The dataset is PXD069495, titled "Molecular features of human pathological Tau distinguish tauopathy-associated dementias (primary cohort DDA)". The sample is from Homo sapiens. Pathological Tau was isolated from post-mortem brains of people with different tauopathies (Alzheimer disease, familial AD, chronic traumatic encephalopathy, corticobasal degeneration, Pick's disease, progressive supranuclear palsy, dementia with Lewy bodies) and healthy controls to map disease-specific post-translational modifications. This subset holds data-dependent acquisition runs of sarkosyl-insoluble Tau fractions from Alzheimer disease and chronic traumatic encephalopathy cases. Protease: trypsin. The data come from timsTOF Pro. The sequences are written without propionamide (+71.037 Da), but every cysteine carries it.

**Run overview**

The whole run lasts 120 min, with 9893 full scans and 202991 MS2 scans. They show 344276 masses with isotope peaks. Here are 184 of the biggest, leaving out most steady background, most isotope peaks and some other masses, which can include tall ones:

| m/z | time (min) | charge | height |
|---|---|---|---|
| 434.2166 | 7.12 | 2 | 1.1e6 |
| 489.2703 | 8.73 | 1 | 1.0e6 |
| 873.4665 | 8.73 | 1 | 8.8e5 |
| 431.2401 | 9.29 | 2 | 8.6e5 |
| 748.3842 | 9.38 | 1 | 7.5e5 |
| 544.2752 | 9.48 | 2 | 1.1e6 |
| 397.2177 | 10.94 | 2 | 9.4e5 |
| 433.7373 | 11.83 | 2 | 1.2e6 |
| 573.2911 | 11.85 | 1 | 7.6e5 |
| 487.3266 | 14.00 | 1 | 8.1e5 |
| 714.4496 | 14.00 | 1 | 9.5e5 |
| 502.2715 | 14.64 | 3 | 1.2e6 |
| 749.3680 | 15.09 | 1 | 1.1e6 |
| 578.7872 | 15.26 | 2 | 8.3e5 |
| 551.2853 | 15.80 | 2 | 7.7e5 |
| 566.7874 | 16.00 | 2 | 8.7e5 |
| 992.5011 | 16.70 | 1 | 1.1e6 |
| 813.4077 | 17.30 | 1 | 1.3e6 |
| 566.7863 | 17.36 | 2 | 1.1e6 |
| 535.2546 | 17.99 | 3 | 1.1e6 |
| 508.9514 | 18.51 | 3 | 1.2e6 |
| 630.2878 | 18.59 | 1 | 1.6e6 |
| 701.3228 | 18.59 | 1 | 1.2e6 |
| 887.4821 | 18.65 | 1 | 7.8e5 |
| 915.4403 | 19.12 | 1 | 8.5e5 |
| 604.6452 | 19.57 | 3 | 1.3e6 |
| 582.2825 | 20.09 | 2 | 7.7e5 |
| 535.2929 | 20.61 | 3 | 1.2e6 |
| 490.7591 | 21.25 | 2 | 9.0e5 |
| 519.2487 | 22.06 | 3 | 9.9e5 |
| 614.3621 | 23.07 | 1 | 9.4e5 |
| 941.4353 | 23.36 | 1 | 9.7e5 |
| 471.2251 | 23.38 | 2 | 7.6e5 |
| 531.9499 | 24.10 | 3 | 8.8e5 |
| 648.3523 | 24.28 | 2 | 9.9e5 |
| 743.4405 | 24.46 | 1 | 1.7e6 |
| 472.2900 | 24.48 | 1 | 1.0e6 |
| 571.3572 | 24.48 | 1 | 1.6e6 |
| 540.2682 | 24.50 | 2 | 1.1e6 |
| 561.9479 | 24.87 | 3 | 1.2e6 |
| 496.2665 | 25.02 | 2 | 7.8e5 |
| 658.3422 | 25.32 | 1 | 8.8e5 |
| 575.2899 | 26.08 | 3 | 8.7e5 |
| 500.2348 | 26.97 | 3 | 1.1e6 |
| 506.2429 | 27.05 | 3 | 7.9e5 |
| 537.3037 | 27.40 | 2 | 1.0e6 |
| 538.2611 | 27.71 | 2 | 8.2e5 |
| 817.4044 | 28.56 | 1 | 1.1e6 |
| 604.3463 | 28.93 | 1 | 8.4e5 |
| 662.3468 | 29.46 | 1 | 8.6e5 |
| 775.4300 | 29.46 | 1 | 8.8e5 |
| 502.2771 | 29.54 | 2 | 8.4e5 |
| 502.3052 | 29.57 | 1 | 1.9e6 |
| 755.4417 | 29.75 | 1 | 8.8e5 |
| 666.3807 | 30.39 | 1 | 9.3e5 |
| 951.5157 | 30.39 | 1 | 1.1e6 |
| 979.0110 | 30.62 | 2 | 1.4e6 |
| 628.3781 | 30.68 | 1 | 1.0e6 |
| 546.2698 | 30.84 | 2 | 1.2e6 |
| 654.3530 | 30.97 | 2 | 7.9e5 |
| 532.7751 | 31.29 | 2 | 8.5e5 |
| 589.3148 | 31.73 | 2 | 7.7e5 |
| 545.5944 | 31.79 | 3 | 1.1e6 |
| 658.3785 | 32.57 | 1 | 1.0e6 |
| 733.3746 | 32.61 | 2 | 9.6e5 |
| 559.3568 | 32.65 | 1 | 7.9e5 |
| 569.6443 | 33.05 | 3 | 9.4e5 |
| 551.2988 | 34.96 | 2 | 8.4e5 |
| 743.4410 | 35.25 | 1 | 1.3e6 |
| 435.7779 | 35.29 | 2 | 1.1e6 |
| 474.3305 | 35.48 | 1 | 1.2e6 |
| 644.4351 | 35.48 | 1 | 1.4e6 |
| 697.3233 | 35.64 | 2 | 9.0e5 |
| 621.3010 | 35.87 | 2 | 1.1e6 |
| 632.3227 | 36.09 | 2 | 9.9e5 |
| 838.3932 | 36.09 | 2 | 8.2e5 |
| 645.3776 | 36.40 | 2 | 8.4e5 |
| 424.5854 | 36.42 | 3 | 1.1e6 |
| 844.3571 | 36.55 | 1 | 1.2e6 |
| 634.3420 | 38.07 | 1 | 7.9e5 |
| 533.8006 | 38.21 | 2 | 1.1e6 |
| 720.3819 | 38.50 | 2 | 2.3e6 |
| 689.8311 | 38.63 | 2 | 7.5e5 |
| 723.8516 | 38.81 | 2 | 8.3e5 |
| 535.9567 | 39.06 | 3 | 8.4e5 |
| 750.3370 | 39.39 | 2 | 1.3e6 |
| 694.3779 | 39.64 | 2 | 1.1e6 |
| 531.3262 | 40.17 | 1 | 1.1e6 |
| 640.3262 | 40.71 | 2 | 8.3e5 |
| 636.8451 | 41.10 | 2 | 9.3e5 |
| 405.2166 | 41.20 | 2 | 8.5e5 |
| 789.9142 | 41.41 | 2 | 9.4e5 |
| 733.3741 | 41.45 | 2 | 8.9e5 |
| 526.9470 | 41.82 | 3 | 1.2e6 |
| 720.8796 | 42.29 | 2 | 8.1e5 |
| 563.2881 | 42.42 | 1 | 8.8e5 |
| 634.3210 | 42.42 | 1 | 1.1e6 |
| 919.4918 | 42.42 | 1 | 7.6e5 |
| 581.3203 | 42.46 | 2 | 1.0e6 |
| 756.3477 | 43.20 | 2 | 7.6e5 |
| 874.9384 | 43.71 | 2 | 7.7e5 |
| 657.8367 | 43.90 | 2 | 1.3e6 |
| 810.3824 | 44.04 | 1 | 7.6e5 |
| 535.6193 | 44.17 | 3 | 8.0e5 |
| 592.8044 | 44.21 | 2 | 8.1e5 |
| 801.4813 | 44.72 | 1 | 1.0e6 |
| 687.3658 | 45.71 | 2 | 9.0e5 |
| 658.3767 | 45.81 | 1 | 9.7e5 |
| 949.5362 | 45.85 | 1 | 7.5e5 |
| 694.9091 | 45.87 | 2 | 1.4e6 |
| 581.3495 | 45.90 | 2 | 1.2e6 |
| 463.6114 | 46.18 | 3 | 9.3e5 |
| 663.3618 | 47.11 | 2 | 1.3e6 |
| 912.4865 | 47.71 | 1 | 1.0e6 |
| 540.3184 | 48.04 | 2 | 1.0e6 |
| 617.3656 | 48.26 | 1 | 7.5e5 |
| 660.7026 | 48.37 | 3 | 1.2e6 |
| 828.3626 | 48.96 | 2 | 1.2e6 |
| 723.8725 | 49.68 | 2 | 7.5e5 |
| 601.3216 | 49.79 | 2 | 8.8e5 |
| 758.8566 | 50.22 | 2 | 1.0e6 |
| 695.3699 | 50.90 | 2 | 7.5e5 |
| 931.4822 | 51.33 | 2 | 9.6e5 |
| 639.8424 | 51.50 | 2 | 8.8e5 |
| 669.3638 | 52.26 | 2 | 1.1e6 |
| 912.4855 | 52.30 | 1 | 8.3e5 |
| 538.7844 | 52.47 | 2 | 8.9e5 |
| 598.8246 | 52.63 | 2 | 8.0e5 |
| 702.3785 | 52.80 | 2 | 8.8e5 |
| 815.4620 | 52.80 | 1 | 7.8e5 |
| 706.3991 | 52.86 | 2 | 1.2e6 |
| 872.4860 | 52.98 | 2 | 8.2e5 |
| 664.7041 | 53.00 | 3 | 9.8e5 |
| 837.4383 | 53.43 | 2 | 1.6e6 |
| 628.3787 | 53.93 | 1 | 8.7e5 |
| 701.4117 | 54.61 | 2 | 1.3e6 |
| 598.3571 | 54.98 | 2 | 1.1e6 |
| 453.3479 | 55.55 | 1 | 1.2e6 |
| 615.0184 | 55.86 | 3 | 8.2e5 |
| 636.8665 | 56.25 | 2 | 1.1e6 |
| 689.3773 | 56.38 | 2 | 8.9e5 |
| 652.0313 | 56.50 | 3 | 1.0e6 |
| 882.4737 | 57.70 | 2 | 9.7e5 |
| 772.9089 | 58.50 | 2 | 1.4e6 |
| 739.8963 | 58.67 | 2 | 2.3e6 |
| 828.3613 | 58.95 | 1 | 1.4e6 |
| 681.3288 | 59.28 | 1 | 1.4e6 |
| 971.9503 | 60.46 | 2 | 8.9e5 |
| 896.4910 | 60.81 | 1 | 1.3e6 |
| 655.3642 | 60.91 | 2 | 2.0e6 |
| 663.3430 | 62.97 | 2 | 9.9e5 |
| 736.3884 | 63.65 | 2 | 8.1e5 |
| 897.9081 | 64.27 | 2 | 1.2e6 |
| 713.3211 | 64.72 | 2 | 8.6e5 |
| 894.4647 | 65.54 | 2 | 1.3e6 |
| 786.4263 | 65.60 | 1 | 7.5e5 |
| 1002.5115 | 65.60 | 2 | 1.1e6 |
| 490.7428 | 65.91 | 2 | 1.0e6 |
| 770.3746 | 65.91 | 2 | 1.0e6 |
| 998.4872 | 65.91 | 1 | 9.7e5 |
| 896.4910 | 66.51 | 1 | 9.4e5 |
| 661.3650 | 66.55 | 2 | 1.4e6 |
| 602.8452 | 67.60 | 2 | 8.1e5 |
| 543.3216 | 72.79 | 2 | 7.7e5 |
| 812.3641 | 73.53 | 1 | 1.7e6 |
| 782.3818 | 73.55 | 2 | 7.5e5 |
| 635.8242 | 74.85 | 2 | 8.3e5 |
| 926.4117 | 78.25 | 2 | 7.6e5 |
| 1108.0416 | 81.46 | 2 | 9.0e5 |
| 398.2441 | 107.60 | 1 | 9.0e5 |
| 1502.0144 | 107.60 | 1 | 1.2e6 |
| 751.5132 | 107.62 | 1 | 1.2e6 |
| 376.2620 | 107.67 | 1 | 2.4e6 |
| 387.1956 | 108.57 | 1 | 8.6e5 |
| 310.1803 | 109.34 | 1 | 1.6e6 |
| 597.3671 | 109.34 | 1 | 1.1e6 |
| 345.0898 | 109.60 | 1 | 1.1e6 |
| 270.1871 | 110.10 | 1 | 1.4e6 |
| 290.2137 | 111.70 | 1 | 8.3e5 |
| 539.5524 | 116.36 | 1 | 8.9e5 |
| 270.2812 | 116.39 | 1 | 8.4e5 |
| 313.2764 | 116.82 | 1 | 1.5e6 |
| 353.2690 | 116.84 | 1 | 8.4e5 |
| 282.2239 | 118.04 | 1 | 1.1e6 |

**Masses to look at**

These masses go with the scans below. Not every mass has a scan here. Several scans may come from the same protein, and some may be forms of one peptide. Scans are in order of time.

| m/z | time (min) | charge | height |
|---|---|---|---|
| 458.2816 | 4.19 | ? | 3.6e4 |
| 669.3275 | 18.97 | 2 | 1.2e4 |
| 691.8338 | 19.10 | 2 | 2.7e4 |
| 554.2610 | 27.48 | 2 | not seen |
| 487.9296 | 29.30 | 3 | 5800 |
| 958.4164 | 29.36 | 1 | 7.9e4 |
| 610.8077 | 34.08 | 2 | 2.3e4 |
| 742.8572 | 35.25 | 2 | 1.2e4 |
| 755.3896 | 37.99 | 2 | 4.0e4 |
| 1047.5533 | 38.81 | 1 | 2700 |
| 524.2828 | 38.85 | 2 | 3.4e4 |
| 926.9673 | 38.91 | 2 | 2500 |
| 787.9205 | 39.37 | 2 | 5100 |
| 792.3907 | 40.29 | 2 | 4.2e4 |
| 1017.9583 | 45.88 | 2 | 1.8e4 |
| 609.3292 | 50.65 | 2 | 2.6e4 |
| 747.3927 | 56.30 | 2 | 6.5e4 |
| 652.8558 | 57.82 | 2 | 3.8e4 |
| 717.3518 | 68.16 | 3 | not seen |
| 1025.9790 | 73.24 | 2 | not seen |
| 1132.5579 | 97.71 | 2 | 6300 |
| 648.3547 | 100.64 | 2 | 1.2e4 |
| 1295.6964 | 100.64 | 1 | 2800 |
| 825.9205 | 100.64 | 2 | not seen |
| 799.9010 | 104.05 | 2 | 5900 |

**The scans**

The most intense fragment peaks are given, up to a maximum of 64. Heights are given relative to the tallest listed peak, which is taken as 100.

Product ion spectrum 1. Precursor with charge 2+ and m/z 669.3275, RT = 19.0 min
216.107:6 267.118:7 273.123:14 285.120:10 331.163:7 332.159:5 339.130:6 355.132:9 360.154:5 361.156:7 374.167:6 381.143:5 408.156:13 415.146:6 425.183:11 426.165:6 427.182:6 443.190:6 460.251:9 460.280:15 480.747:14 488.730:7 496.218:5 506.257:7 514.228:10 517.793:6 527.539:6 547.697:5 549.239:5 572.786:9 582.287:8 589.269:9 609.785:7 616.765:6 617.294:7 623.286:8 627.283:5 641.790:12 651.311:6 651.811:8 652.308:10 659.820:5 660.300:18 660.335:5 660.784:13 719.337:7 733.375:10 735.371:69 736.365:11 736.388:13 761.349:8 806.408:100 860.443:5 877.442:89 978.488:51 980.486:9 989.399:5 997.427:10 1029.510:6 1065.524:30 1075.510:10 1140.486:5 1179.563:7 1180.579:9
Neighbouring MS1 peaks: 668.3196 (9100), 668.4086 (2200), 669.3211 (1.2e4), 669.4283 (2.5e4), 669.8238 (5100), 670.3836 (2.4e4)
Rank 1: SANSTAACTELAK (secure, 99%)
Fragment matches: y4 460.280, y6 735.371, y7 806.408, y8 877.442, y9 978.488, y10 1065.524, y11 1179.563, b3 273.123, b4 360.154, y9-H2O²⁺ 480.747, y12-NH3²⁺ 617.294, b5-H2O 443.190, b6-H2O 514.228, b10-H2O 989.399, a4 332.159, internal STAA 331.163, internal ANST 374.167

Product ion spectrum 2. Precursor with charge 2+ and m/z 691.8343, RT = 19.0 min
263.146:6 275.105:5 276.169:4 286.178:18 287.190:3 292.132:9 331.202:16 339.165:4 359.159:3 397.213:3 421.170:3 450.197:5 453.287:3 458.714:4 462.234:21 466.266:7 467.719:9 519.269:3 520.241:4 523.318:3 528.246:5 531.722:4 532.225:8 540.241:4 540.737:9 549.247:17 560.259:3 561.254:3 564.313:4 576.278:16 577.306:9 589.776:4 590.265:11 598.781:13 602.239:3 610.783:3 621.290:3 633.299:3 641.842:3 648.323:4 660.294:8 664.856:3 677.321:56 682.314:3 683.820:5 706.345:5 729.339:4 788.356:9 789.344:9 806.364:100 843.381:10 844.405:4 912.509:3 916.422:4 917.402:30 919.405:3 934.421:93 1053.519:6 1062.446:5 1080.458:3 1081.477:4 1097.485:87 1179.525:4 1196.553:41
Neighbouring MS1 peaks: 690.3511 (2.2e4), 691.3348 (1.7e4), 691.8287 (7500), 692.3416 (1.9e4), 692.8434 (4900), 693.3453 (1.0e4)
Rank 1: SVVYQETNGETR (secure, 99%)
Fragment matches: y2 276.169, y4 462.234, y5 576.278, y6 677.321, y6²⁺ 339.165, y7 806.364, y8 934.421, y8²⁺ 467.719, y9 1097.485, y9²⁺ 549.247, y10 1196.553, y10²⁺ 598.781, y11²⁺ 648.323, b3 286.178, b5 577.306, b6 706.345, y6-NH3 660.294, y7-H2O 788.356, y7-NH3 789.344, y8-H2O 916.422, y8-NH3 917.402, y8-H2O²⁺ 458.714, y9-NH3 1080.458, y9-H2O²⁺ 540.241, y9-NH3²⁺ 540.737, y10-NH3 1179.525, y10-H2O²⁺ 589.776, y10-NH3²⁺ 590.265, internal YQ 292.132, internal QET 359.159, internal VYQE 520.241

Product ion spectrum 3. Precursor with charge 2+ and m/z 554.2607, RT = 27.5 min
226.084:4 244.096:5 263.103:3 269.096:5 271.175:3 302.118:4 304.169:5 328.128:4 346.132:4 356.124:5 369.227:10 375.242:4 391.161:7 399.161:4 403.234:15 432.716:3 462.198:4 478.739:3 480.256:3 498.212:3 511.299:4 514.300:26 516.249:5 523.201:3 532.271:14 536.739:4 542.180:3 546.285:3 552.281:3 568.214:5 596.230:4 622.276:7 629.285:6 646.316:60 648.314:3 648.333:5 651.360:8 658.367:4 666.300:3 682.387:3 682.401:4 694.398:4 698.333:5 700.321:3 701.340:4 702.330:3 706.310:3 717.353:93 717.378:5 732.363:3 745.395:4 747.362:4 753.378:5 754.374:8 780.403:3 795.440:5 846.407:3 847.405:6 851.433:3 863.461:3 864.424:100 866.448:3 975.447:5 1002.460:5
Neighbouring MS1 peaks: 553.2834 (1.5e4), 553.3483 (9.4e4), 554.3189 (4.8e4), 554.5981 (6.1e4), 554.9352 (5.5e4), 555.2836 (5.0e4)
Rank 1: DQFANEVER (secure, 99%)
Fragment matches: y3 403.234, y4 532.271, y5 646.316, y6 717.353, y7 864.424, y7²⁺ 432.716, b2 244.096, b3 391.161, b4 462.198, y5-NH3 629.285, y6-NH3 700.321, y7-H2O 846.407, y7-NH3 847.405, y8-NH3 975.447, b2-H2O 226.084

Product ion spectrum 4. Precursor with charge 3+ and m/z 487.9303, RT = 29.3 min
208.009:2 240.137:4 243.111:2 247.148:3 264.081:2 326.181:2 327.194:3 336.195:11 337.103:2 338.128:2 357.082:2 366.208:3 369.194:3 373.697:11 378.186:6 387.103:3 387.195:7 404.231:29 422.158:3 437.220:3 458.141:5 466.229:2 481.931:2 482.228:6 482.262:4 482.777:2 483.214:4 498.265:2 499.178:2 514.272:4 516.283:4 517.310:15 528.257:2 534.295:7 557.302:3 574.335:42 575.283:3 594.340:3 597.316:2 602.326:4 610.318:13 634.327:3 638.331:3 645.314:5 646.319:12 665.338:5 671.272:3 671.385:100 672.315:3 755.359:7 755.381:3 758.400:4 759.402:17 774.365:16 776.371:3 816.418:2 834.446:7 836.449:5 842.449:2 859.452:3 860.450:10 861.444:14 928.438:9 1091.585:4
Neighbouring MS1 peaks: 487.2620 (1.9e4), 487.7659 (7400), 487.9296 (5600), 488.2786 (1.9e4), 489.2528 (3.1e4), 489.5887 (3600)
Rank 1: QELEKYPGIQTR (secure, 99%)
Fragment matches: y4 517.310, y5 574.335, y6 671.385, y6²⁺ 336.195, y7 834.446, y9 1091.585, y3-NH3 387.195, y5-NH3 557.302, y6-H2O²⁺ 327.194, b4-H2O 482.228, b4-NH3 483.214, b5-H2O 610.318, b6-NH3 774.365, b8-NH3 928.438, internal LEKY 534.295

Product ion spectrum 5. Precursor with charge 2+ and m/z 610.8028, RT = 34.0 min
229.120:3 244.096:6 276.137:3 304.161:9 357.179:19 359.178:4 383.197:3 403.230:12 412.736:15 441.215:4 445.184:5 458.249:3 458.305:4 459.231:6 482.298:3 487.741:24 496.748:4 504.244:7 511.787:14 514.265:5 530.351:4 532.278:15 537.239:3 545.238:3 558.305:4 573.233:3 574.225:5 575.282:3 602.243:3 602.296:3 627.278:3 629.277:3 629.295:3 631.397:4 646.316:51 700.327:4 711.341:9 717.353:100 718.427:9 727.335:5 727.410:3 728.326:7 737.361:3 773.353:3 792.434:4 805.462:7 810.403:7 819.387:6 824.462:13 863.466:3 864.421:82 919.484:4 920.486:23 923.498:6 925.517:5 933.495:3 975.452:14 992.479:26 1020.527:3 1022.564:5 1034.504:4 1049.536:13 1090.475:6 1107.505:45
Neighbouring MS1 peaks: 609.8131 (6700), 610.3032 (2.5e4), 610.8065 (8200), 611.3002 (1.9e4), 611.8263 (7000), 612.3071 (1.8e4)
Against scan 3, this peptide measures about 113.08 Da heavier. The peaks in common include that scan's y3, y4, y5, y6 and y7. Moved by the same mass: scan 3's b2 to 357.179 (b3 here), b3 to 504.244 (b4 here), b4 to 575.282 (b5 here).
Rank 1: IDQFANEVER (secure, 99%)
Fragment matches: y2 304.161, y3 403.230, y4 532.278, y5 646.316, y6 717.353, y6²⁺ 359.178, y7 864.421, y8 992.479, y8²⁺ 496.748, y9 1107.505, b2 229.120, b3 357.179, b4 504.244, b5 575.282, y4-H2O 514.265, y5-NH3 629.295, y6-NH3 700.327, y8-NH3 975.452, y8-H2O²⁺ 487.741, y9-NH3 1090.475, internal QF 276.137

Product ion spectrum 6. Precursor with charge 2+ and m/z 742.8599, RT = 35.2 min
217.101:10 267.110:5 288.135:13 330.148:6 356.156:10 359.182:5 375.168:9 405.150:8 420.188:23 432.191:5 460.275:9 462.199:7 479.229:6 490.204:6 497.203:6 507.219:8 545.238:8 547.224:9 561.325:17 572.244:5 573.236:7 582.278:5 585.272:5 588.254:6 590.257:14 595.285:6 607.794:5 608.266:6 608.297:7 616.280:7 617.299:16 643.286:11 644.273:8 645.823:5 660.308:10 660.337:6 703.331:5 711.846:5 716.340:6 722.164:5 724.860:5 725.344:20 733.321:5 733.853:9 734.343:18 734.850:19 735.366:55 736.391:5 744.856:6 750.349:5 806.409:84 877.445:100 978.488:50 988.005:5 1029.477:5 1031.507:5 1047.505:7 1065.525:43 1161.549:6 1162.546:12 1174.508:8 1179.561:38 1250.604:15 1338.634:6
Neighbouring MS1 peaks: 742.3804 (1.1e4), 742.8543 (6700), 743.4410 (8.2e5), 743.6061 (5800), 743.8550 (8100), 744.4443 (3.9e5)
Against scan 1, this peptide measures about 147.06 Da heavier. The peaks in common include that scan's y4, y6, y7, y8, y9, y10 and y11. Shifted by that mass: scan 1's b3 to 420.188 (b4 here), b4 to 507.219 (b5 here).
Rank 1: FSANSTAACTELAK (secure, 99%)
Fragment matches: y4 460.275, y5 561.325, y6 735.366, y7 806.409, y8 877.445, y9 978.488, y10 1065.525, y11 1179.561, y12 1250.604, b4 420.188, b5 507.219, b6 608.266, b8 750.349, y10-H2O 1047.505, y11-H2O 1161.549, y11-NH3 1162.546, y12-NH3²⁺ 617.299, b3-H2O 288.135, b6-H2O 590.257, b8-NH3 733.321, precursor-H2O²⁺ 733.853, precursor-NH3²⁺ 734.343, precursor-NH3²⁺ 13C 734.850

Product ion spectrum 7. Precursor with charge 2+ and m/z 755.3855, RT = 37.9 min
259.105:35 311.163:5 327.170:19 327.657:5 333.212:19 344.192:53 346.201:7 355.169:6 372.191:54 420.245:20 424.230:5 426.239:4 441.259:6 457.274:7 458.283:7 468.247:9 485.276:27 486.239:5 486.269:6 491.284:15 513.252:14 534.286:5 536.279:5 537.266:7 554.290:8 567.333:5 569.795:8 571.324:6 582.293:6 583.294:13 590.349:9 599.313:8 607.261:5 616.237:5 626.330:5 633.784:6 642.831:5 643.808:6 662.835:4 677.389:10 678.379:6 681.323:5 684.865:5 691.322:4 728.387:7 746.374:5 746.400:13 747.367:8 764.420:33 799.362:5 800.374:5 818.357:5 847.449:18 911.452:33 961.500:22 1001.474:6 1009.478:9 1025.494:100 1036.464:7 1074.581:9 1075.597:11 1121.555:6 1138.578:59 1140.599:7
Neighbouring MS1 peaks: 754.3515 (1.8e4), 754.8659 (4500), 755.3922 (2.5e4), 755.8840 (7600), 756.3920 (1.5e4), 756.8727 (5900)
Rank 1: SGNIINM(ox)SSVASSVK (secure, 99%)
Fragment matches: y3 333.212, y4 420.245, y5 491.284, y6 590.349, y7 677.389, y8 764.420, y9 911.452, y10 1025.494, y10²⁺ 513.252, y11 1138.578, y11²⁺ 569.795, y12²⁺ 626.330, b3 259.105, b4 372.191, b5 485.276, b6 599.313, y8-H2O 746.400, y9-CH4SO 847.449, y10-CH4SO 961.500, y11-CH4SO 1074.581, y11-NH3 1121.555, b5-NH3 468.247, b6-NH3 582.293, b10-H2O 1001.474, a4 344.192, a5 457.274, a6 571.324, precursor-H2O²⁺ 746.374

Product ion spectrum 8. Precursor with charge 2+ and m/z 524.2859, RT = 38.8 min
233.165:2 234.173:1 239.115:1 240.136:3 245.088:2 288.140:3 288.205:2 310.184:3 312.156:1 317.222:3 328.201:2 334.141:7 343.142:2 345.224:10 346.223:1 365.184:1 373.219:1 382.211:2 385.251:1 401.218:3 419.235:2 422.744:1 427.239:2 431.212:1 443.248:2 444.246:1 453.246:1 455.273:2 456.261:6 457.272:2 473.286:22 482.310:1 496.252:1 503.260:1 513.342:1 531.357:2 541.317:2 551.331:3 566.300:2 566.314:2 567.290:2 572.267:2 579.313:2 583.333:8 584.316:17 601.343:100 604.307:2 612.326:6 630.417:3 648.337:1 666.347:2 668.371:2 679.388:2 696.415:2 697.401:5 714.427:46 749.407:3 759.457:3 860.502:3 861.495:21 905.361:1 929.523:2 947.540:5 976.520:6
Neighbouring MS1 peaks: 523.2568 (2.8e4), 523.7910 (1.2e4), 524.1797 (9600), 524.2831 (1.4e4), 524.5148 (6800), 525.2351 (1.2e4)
Rank 1: ADFIQQGIR (secure, 99%)
Fragment matches: y2 288.205, y3 345.224, y4 473.286, y5 601.343, y6 714.427, y7 861.495, y8 976.520, b3 334.141, y3-NH3 328.201, y4-H2O 455.273, y4-NH3 456.261, y5-NH3 584.316, y6-NH3 697.401, y7-NH3²⁺ 422.744

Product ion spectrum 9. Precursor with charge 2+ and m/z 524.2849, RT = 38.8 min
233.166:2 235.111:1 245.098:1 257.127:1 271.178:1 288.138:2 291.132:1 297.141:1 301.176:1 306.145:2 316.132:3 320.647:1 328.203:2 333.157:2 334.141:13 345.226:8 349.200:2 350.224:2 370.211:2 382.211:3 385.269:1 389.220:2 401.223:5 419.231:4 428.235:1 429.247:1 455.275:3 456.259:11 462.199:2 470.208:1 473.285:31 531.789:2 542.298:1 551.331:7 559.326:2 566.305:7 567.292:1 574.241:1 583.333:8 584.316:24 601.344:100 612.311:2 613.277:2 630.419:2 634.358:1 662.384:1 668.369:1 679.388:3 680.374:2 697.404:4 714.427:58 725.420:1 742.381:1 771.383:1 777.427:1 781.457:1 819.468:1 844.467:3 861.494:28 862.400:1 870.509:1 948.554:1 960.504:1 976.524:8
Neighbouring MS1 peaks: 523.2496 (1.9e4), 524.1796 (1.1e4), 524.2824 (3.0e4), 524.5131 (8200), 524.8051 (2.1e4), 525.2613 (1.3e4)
Same precursor as scan 8 and at about the same time. Shared peaks include that scan's b3, y3, y4, y5, y6, y7 and y8.
Rank 1: ADFIQQGIR (secure, 99%)
Fragment matches: y3 345.226, y4 473.285, y5 601.344, y5²⁺ 301.176, y6 714.427, y7 861.494, y8 976.524, b3 334.141, y2-NH3 271.178, y3-NH3 328.203, y4-H2O 455.275, y4-NH3 456.259, y5-NH3 584.316, y6-NH3 697.404, y6-NH3²⁺ 349.200, y7-NH3 844.467, b3-H2O 316.132, a3 306.145, internal QQ 257.127, internal IQQ 370.211, internal FIQ 389.220

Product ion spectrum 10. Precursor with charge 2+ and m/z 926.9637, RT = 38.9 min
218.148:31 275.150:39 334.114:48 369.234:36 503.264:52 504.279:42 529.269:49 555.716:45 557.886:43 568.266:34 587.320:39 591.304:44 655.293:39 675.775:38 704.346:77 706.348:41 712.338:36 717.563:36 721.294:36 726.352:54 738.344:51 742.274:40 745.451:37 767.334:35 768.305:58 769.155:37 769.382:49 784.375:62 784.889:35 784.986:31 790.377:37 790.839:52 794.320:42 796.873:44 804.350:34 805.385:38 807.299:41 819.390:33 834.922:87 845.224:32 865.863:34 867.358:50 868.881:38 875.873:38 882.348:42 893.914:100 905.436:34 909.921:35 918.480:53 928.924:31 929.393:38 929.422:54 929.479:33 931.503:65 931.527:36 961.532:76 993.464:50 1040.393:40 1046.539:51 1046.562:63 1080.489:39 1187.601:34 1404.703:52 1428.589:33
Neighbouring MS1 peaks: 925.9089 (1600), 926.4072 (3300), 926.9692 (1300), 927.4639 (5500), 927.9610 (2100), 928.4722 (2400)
Rank 1: SVVYQETN(deam)GETRVEIK (outside chance, 25%); alternatively STESSIGSGKTSGSRTPGR picked at isotope +1 (outside chance, 5%)
Fragment matches (best match): y6 745.451, y8 931.527, y9 1046.539, y12 1404.703, y13²⁺ 784.375, b6 706.348, b7-NH3 790.377

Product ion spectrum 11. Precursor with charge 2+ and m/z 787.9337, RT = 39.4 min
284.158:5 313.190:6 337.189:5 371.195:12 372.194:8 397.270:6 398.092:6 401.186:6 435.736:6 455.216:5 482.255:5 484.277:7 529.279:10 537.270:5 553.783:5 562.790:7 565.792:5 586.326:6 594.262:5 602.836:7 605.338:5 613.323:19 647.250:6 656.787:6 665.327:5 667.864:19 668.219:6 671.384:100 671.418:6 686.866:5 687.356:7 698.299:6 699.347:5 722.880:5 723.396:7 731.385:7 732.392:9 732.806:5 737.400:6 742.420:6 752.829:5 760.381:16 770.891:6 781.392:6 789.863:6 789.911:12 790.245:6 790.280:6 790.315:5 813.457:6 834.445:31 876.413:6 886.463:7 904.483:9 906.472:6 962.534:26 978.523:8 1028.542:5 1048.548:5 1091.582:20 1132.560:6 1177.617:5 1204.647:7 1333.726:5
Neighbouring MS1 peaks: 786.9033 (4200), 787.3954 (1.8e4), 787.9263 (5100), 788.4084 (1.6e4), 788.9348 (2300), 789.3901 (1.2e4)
Relative to scan 4, this peptide measures about 113.08 Da heavier. Shared peaks include that scan's y6, y7 and y9.
Rank 1: LQELEKYPGIQTR (secure, 99%)
Fragment matches: y6 671.384, y7 834.445, y8 962.534, y9 1091.582, y10 1204.647, y10²⁺ 602.836, y11 1333.726, y12²⁺ 731.385, b3 371.195, b4 484.277, b5 613.323, b7 904.483, b10²⁺ 586.326, y12-NH3²⁺ 722.880, b6-H2O 723.396, b7-H2O 886.463

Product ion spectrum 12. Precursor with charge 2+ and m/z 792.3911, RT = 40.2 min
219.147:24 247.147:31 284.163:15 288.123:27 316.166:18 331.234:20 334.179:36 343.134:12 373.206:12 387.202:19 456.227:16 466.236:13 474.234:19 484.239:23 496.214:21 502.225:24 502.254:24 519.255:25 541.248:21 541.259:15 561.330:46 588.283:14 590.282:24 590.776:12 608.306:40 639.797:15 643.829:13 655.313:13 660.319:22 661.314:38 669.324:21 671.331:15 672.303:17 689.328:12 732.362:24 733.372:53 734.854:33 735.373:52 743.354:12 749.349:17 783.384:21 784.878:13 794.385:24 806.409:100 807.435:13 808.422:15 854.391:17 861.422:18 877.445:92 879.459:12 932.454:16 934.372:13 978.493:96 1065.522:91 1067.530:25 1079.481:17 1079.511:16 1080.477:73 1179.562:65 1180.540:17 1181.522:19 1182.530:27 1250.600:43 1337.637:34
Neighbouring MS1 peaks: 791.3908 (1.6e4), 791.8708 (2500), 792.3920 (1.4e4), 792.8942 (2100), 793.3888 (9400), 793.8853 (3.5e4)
Relative to scan 6, this peptide measures about 99.06 Da heavier. Recurring here: that scan's y5, y6, y7, y8, y9, y10, y11 and y12. Shifted by that mass: that scan's b4 to 519.255 (b5 here).
Rank 1: VFSANSTAACTELAK (secure, 99%)
Fragment matches: y3 331.234, y5 561.330, y6 735.373, y7 806.409, y8 877.445, y9 978.493, y10 1065.522, y11 1179.562, y11²⁺ 590.282, y12 1250.600, y13 1337.637, y13²⁺ 669.324, b2 247.147, b3 334.179, b5 519.255, y13-H2O²⁺ 660.319, b3-H2O 316.166, b4-H2O 387.202, b5-NH3 502.225, b6-H2O 588.283, b7-H2O 689.328, a2 219.147, precursor-H2O²⁺ 783.384

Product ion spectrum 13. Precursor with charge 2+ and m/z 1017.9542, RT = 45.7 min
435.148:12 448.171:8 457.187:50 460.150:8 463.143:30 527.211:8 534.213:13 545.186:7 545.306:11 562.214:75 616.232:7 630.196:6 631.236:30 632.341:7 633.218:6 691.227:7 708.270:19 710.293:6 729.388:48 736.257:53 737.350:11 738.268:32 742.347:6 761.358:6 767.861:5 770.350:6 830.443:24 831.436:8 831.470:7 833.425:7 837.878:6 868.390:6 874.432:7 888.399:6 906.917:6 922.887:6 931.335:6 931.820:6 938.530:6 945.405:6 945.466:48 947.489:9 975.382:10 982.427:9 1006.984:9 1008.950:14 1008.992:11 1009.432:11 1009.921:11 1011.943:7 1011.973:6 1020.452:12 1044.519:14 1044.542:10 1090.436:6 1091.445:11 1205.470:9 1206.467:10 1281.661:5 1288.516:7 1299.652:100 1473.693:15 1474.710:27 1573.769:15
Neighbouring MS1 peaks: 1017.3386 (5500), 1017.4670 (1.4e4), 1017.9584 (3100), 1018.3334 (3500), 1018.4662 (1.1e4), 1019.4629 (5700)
Rank 1: CNCVCPGTVDTPSLQER (secure, 99%)
Fragment matches: y4 545.306, y5 632.341, y6 729.388, y7 830.443, y8 945.466, y9 1044.542, y12 1299.652, y13 1473.693, y13²⁺ 737.350, b3 463.143, b4 562.214, b5 736.257, b9 1090.436, b10 1205.470, y12-H2O 1281.661, b4-NH3 545.186, b11-H2O 1288.516, a3 435.148, a4 534.213, precursor-H2O²⁺ 1008.950, precursor-NH3²⁺ 1009.432, internal CVC 448.171, b10 13C 1206.467

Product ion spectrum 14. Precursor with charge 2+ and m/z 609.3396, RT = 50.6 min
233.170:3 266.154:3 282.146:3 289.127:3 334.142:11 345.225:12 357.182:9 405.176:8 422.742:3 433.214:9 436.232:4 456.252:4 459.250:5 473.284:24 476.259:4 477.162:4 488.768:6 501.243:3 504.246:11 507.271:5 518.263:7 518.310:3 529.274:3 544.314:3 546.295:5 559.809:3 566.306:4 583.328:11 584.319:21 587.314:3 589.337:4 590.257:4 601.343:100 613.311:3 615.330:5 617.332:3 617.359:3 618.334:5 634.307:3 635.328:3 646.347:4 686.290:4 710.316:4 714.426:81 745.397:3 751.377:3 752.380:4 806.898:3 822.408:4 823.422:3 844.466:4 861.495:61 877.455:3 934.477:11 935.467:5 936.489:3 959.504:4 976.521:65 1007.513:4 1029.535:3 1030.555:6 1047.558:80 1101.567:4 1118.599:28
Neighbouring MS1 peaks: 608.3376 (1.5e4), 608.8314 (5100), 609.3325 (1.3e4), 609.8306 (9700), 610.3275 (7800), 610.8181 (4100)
Compared with scan 8, this peptide measures about 170.11 Da heavier. Shared peaks include that scan's y3, y4, y5, y6, y7 and y8. Moved by the same mass: that scan's b3 to 504.246 (b5 here).
Rank 1: VAADFIQQGIR (secure, 99%)
Fragment matches: y3 345.225, y4 473.284, y5 601.343, y6 714.426, y7 861.495, y8 976.521, y8²⁺ 488.768, y9 1047.558, y10 1118.599, y10²⁺ 559.809, b4 357.182, b5 504.246, b6 617.332, b7 745.397, y4-NH3 456.252, y5-NH3 584.319, y7-NH3 844.466, y7-NH3²⁺ 422.742, y8-NH3 959.504, y10-NH3 1101.567, a6 589.337, internal ADF 334.142, internal AADF 405.176

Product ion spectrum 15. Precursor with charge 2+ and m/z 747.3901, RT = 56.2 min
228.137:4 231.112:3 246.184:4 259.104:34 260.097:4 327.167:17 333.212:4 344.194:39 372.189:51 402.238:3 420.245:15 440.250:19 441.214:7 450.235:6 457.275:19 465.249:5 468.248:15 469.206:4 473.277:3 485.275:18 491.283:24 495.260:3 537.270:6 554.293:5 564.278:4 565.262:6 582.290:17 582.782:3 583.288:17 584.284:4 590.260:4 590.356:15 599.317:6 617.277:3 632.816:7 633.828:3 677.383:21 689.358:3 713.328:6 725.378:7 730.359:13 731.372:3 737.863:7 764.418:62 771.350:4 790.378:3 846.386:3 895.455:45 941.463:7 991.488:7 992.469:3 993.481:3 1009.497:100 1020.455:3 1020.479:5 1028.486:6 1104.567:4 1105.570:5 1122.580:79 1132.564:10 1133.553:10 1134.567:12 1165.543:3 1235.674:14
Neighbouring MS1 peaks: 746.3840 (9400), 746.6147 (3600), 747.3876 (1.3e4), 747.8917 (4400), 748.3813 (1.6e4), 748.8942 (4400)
Compared with scan 7, this peptide measures about 15.99 Da lighter. Recurring here: scan 7's b5, b6, y3, y4, y5, y6, y7 and y8. Shifted by that mass: that scan's y9 to 895.455, y10 to 1009.497, y11 to 1122.580.
Rank 1: SGNIINMSSVASSVK (secure, 99%)
Fragment matches: y2 246.184, y3 333.212, y4 420.245, y5 491.283, y6 590.356, y7 677.383, y8 764.418, y9 895.455, y10 1009.497, y11 1122.580, y12 1235.674, b3 259.104, b4 372.189, b5 485.275, b6 599.317, b7 730.359, y4-H2O 402.238, y5-H2O 473.277, y10-H2O 991.488, y10-NH3 992.469, y11-H2O 1104.567, y11-NH3 1105.570, b5-NH3 468.248, b6-NH3 582.290, b7-NH3 713.328, a3 231.112, a4 344.194, a5 457.275, internal NI 228.137

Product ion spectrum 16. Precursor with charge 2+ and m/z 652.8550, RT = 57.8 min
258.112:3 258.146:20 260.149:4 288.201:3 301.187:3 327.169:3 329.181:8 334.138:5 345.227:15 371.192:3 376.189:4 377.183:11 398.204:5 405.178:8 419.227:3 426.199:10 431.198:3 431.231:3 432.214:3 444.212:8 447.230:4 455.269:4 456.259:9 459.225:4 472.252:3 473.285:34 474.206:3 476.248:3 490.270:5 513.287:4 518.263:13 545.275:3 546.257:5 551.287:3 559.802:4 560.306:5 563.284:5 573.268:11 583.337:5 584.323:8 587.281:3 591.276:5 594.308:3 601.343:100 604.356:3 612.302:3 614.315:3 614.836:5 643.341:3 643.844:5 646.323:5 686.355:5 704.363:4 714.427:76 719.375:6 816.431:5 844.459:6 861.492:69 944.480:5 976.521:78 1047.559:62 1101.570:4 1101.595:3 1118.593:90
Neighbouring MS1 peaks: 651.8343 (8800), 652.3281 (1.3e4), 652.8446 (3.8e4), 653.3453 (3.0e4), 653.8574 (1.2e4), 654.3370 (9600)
Against scan 14, this peptide measures about 87.03 Da heavier. The peaks in common include that scan's y4, y5, y6, y7, y8, y9, y10 and y10²⁺. Moved by the same mass: scan 14's b4 to 444.212 (b5 here), b5 to 591.276 (b6 here), b6 to 704.363 (b7 here).
Rank 1: SVAADFIQQGIR (secure, 99%)
Fragment matches: y2 288.201, y3 345.227, y4 473.285, y5 601.343, y6 714.427, y7 861.492, y8 976.521, y9 1047.559, y10 1118.593, y10²⁺ 559.802, b3 258.146, b4 329.181, b5 444.212, b6 591.276, b7 704.363, y4-NH3 456.259, y5-NH3 584.323, y7-NH3 844.459, y10-NH3 1101.570, y10-NH3²⁺ 551.287, b5-H2O 426.199, b6-H2O 573.268, b7-H2O 686.355, a4 301.187, a6 563.284, precursor-H2O²⁺ 643.844, internal ADF 334.138, internal DFI 376.189, internal AADF 405.178, y10²⁺ 13C 560.306

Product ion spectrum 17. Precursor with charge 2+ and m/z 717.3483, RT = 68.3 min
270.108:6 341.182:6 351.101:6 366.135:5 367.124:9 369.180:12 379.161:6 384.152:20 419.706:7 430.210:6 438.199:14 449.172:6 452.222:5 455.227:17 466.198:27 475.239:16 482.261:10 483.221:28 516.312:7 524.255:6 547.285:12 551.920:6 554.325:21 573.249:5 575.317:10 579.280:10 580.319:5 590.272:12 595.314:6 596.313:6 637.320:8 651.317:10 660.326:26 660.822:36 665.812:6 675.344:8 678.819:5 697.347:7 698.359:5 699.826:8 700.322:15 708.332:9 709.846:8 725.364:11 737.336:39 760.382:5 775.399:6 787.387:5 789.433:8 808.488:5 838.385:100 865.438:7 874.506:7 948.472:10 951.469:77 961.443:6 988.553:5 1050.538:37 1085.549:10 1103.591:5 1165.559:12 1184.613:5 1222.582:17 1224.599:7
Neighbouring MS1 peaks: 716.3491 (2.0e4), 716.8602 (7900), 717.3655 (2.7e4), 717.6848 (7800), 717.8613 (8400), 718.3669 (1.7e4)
Rank 1: NPGDVITFDNWR (secure, 99%)
Fragment matches: y3 475.239, y4 590.272, y5 737.336, y6 838.385, y7 951.469, y8 1050.538, y9 1165.559, y10 1222.582, y11²⁺ 660.326, b4 384.152, b5 483.221, b6 596.313, b7 697.347, y4-NH3 573.249, y11-H2O²⁺ 651.317, b4-H2O 366.135, b4-NH3 367.124, b5-NH3 466.198, b6-NH3 579.280, a5 455.227, precursor-H2O²⁺ 708.332, internal PGD 270.108, internal PGDV 369.180, internal PGDVI 482.261, y11²⁺ 13C 660.822

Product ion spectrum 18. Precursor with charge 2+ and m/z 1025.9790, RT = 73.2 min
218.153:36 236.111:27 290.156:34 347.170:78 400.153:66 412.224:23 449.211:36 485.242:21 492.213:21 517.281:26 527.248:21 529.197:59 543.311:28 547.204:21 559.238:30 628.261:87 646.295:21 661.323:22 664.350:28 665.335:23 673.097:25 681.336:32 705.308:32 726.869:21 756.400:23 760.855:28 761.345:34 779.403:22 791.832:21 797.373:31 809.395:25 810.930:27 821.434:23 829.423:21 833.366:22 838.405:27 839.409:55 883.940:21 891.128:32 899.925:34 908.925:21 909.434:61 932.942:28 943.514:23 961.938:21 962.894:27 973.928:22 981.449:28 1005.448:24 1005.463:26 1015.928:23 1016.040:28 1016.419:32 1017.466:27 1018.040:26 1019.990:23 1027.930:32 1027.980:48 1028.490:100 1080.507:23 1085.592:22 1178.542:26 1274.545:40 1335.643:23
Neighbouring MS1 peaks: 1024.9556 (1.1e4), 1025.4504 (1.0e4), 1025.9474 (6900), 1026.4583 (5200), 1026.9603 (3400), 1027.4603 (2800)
Rank 1: (pyro)-QTVTGGDSEIVDGFNVCQK (probable, 90%)
Fragment matches: y3 449.211, y6 809.395, y8 981.449, y9 1080.507, b6 527.248, y18-NH3²⁺ 961.938, precursor-NH3²⁺ 1017.466

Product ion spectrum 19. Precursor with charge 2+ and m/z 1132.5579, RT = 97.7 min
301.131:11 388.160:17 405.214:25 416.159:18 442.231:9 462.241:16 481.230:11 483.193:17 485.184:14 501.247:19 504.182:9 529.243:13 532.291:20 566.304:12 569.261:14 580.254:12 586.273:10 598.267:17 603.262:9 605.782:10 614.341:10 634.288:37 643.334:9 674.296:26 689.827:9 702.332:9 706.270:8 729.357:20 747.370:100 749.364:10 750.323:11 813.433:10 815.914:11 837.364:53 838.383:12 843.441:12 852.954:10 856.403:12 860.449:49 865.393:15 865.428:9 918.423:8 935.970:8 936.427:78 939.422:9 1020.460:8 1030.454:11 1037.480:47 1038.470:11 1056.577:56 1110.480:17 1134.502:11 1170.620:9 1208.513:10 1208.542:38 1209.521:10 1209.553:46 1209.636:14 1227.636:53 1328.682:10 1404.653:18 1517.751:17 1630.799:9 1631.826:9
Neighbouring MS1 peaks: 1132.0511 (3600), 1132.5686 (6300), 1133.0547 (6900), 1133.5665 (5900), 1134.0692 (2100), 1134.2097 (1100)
Rank 1: LASDESAYVTGNPVIIDGGWSL (secure, 99%)
Fragment matches: y3 405.214, y4 462.241, y6 634.288, y7 747.370, y8 860.449, y10 1056.577, y11 1170.620, y12 1227.636, y13 1328.682, b6 603.262, b7 674.296, b8 837.364, b9 936.427, b10 1037.480, b12 1208.542, b14 1404.653, b15 1517.751, y5-H2O 501.247, y7-H2O 729.357, y12-H2O 1209.636, b9-H2O 918.423, internal GGW 301.131, internal GGWS 388.160, internal DGGW 416.159, b12 13C 1209.553

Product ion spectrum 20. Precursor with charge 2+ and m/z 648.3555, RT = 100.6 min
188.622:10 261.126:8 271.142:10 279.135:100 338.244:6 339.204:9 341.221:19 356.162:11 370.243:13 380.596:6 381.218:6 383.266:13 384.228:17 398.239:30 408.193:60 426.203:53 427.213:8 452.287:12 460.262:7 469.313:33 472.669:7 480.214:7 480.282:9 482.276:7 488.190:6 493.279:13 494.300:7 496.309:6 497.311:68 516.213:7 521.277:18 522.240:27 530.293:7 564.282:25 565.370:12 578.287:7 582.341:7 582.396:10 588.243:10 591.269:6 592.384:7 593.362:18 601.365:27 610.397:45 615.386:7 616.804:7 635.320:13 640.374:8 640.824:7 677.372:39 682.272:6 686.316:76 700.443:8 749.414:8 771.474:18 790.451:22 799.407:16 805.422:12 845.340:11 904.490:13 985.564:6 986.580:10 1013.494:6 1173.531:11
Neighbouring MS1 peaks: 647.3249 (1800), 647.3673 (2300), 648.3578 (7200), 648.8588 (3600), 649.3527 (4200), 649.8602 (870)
Rank 1: NIIGVIPYFPY (secure, 99%)
Fragment matches: y2 279.135, y3 426.203, y5 686.316, y6 799.407, b3 341.221, b4 398.239, b5 497.311, b6 610.397, y2-H2O 261.126, y3-H2O 408.193, b4-NH3 381.218, b5-NH3 480.282, b6-H2O 592.384, b6-NH3 593.362, a5 469.313, a6 582.396, internal IIGV 383.266, internal IPYF 521.277

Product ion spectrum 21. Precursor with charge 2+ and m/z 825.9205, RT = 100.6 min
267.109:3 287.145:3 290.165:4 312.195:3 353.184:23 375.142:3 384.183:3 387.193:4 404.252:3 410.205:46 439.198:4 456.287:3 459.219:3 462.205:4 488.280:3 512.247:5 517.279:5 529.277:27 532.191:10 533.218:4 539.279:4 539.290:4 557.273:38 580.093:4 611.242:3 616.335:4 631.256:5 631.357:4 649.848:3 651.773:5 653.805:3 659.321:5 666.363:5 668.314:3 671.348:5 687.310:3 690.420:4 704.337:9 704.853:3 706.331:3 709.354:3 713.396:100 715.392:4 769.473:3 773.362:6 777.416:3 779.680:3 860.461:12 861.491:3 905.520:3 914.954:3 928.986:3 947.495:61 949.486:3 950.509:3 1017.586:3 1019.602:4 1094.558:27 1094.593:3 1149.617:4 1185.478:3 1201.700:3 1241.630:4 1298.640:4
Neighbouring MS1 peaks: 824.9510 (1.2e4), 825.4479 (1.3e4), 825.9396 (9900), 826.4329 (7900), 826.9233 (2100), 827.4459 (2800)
Rank 1: (pyro)-EIQGFFSFPVDNLR (favoured, 75%)
Fragment matches: y4 517.279, y5 616.335, y6 713.396, y7 860.461, y8 947.495, y9 1094.558, y10 1241.630, y11 1298.640, b3 353.184, b4 410.205, b5 557.273, b6 704.337, y9-NH3²⁺ 539.279, y12-H2O²⁺ 704.853, b6-NH3 687.310, b7-H2O 773.362, a5 529.277, internal GFFS 439.198

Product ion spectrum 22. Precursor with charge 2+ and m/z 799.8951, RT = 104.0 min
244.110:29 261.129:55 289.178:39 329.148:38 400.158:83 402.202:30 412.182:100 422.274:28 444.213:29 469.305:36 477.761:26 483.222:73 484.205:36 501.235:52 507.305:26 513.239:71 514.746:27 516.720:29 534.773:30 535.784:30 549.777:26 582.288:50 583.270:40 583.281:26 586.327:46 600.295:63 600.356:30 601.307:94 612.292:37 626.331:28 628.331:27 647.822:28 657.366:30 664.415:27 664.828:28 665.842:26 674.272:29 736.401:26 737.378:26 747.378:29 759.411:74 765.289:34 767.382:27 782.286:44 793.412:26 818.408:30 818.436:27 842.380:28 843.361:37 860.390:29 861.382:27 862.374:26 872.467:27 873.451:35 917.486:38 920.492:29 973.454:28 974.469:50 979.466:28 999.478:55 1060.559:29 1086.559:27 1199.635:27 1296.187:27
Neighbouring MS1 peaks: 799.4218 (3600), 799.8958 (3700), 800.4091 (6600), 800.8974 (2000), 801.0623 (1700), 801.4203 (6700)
Rank 1: DVNTAVMELLIM(ox)AY (secure, 99%)
Fragment matches: y3 400.158, y4 513.239, y5 626.331, y8 999.478, b3 329.148, b5 501.235, b6 600.295, b8 860.390, b9 973.454, b10 1086.559, b11 1199.635, b4-H2O 412.182, b5-H2O 483.222, b5-NH3 484.205, b6-H2O 582.288, b6-NH3 583.270, b8-H2O 842.380, b8-NH3 843.361, internal ELLI 469.305

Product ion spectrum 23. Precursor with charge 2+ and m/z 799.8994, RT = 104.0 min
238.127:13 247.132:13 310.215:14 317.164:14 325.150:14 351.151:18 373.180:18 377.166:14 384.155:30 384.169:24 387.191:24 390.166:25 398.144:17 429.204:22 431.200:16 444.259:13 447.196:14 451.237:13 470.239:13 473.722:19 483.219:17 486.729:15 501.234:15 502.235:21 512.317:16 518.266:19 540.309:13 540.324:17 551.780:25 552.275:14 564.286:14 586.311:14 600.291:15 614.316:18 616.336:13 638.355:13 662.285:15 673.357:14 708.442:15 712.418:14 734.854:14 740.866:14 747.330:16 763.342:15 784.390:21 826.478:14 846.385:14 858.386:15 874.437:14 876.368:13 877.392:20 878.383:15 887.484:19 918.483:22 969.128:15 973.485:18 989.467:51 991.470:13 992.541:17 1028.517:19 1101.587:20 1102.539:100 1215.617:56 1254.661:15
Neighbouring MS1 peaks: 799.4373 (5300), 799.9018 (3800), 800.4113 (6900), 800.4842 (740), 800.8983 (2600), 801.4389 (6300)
Rank 1: DVNTAVM(ox)ELLIMAY (secure, 99%)
Fragment matches: y3 384.155, b5 501.234, b6 600.291, b7 747.330, b8 876.368, b9 989.467, b10 1102.539, b11 1215.617, b5-H2O 483.219, internal M(ox)EL 390.166

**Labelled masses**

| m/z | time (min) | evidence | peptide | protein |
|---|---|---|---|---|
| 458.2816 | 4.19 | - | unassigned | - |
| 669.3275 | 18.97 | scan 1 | SANSTAACTELAK | PRPSAP1 |
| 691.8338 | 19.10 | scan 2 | SVVYQETNGETR | PRPSAP1 |
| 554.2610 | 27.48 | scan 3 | DQFANEVER | BDH2 |
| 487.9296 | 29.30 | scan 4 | QELEKYPGIQTR | BDH2 |
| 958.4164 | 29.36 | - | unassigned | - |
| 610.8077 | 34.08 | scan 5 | IDQFANEVER | BDH2 |
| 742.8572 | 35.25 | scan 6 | FSANSTAACTELAK | PRPSAP1 |
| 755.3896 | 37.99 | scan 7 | SGNIINM(ox)SSVASSVK | BDH2 |
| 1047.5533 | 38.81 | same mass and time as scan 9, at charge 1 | ADFIQQGIR | BDH2 |
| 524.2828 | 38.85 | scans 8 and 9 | ADFIQQGIR | BDH2 |
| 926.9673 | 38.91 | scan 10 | SVVYQETN(deam)GETRVEIK (only a guess) | PRPSAP1, if the peptide is right |
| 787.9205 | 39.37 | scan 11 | LQELEKYPGIQTR | BDH2 |
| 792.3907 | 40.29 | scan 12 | VFSANSTAACTELAK | PRPSAP1 |
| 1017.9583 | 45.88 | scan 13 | CNCVCPGTVDTPSLQER | BDH2 |
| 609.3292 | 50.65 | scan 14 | VAADFIQQGIR | BDH2 |
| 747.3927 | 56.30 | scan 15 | SGNIINMSSVASSVK | BDH2 |
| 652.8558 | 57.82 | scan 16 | SVAADFIQQGIR | BDH2 |
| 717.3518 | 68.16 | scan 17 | NPGDVITFDNWR | BBOX1 |
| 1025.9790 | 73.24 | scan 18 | (pyro)-QTVTGGDSEIVDGFNVCQK | BBOX1 |
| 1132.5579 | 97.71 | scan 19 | LASDESAYVTGNPVIIDGGWSL | BDH2 |
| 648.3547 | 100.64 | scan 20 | NIIGVIPYFPY | PRPSAP1 |
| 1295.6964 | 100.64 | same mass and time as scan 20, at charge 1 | NIIGVIPYFPY | PRPSAP1 |
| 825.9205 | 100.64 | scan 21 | (pyro)-EIQGFFSFPVDNLR (uncertain) | PRPSAP1, if the peptide is right |
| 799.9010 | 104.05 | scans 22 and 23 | DVNTAVMELLIM(ox)AY | PRPSAP1 |

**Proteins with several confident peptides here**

- Scans 1, 2, 6, 12, 20, 22 and 23: 6 peptides of Phosphoribosyl pyrophosphate synthase-associated protein 1 (PRPSAP1, Q14558). These scans cover residues 10-24, 37-48, 69-82 and 91-101 of its 356 residues. Scans 10 and 21 may belong here too.
- Scans 3, 4, 5, 7, 8, 9, 11, 13, 14, 15, 16 and 19: 10 peptides of Dehydrogenase/reductase SDR family member 6 (BDH2, Q9BUT1). These scans cover residues 43-55, 65-74, 125-139, 160-188 and 224-245 of its 245 residues.
- Scans 17 and 18: 2 peptides of Gamma-butyrobetaine dioxygenase (BBOX1, O75936). These scans cover residues 222-240 and 333-344 of its 387 residues.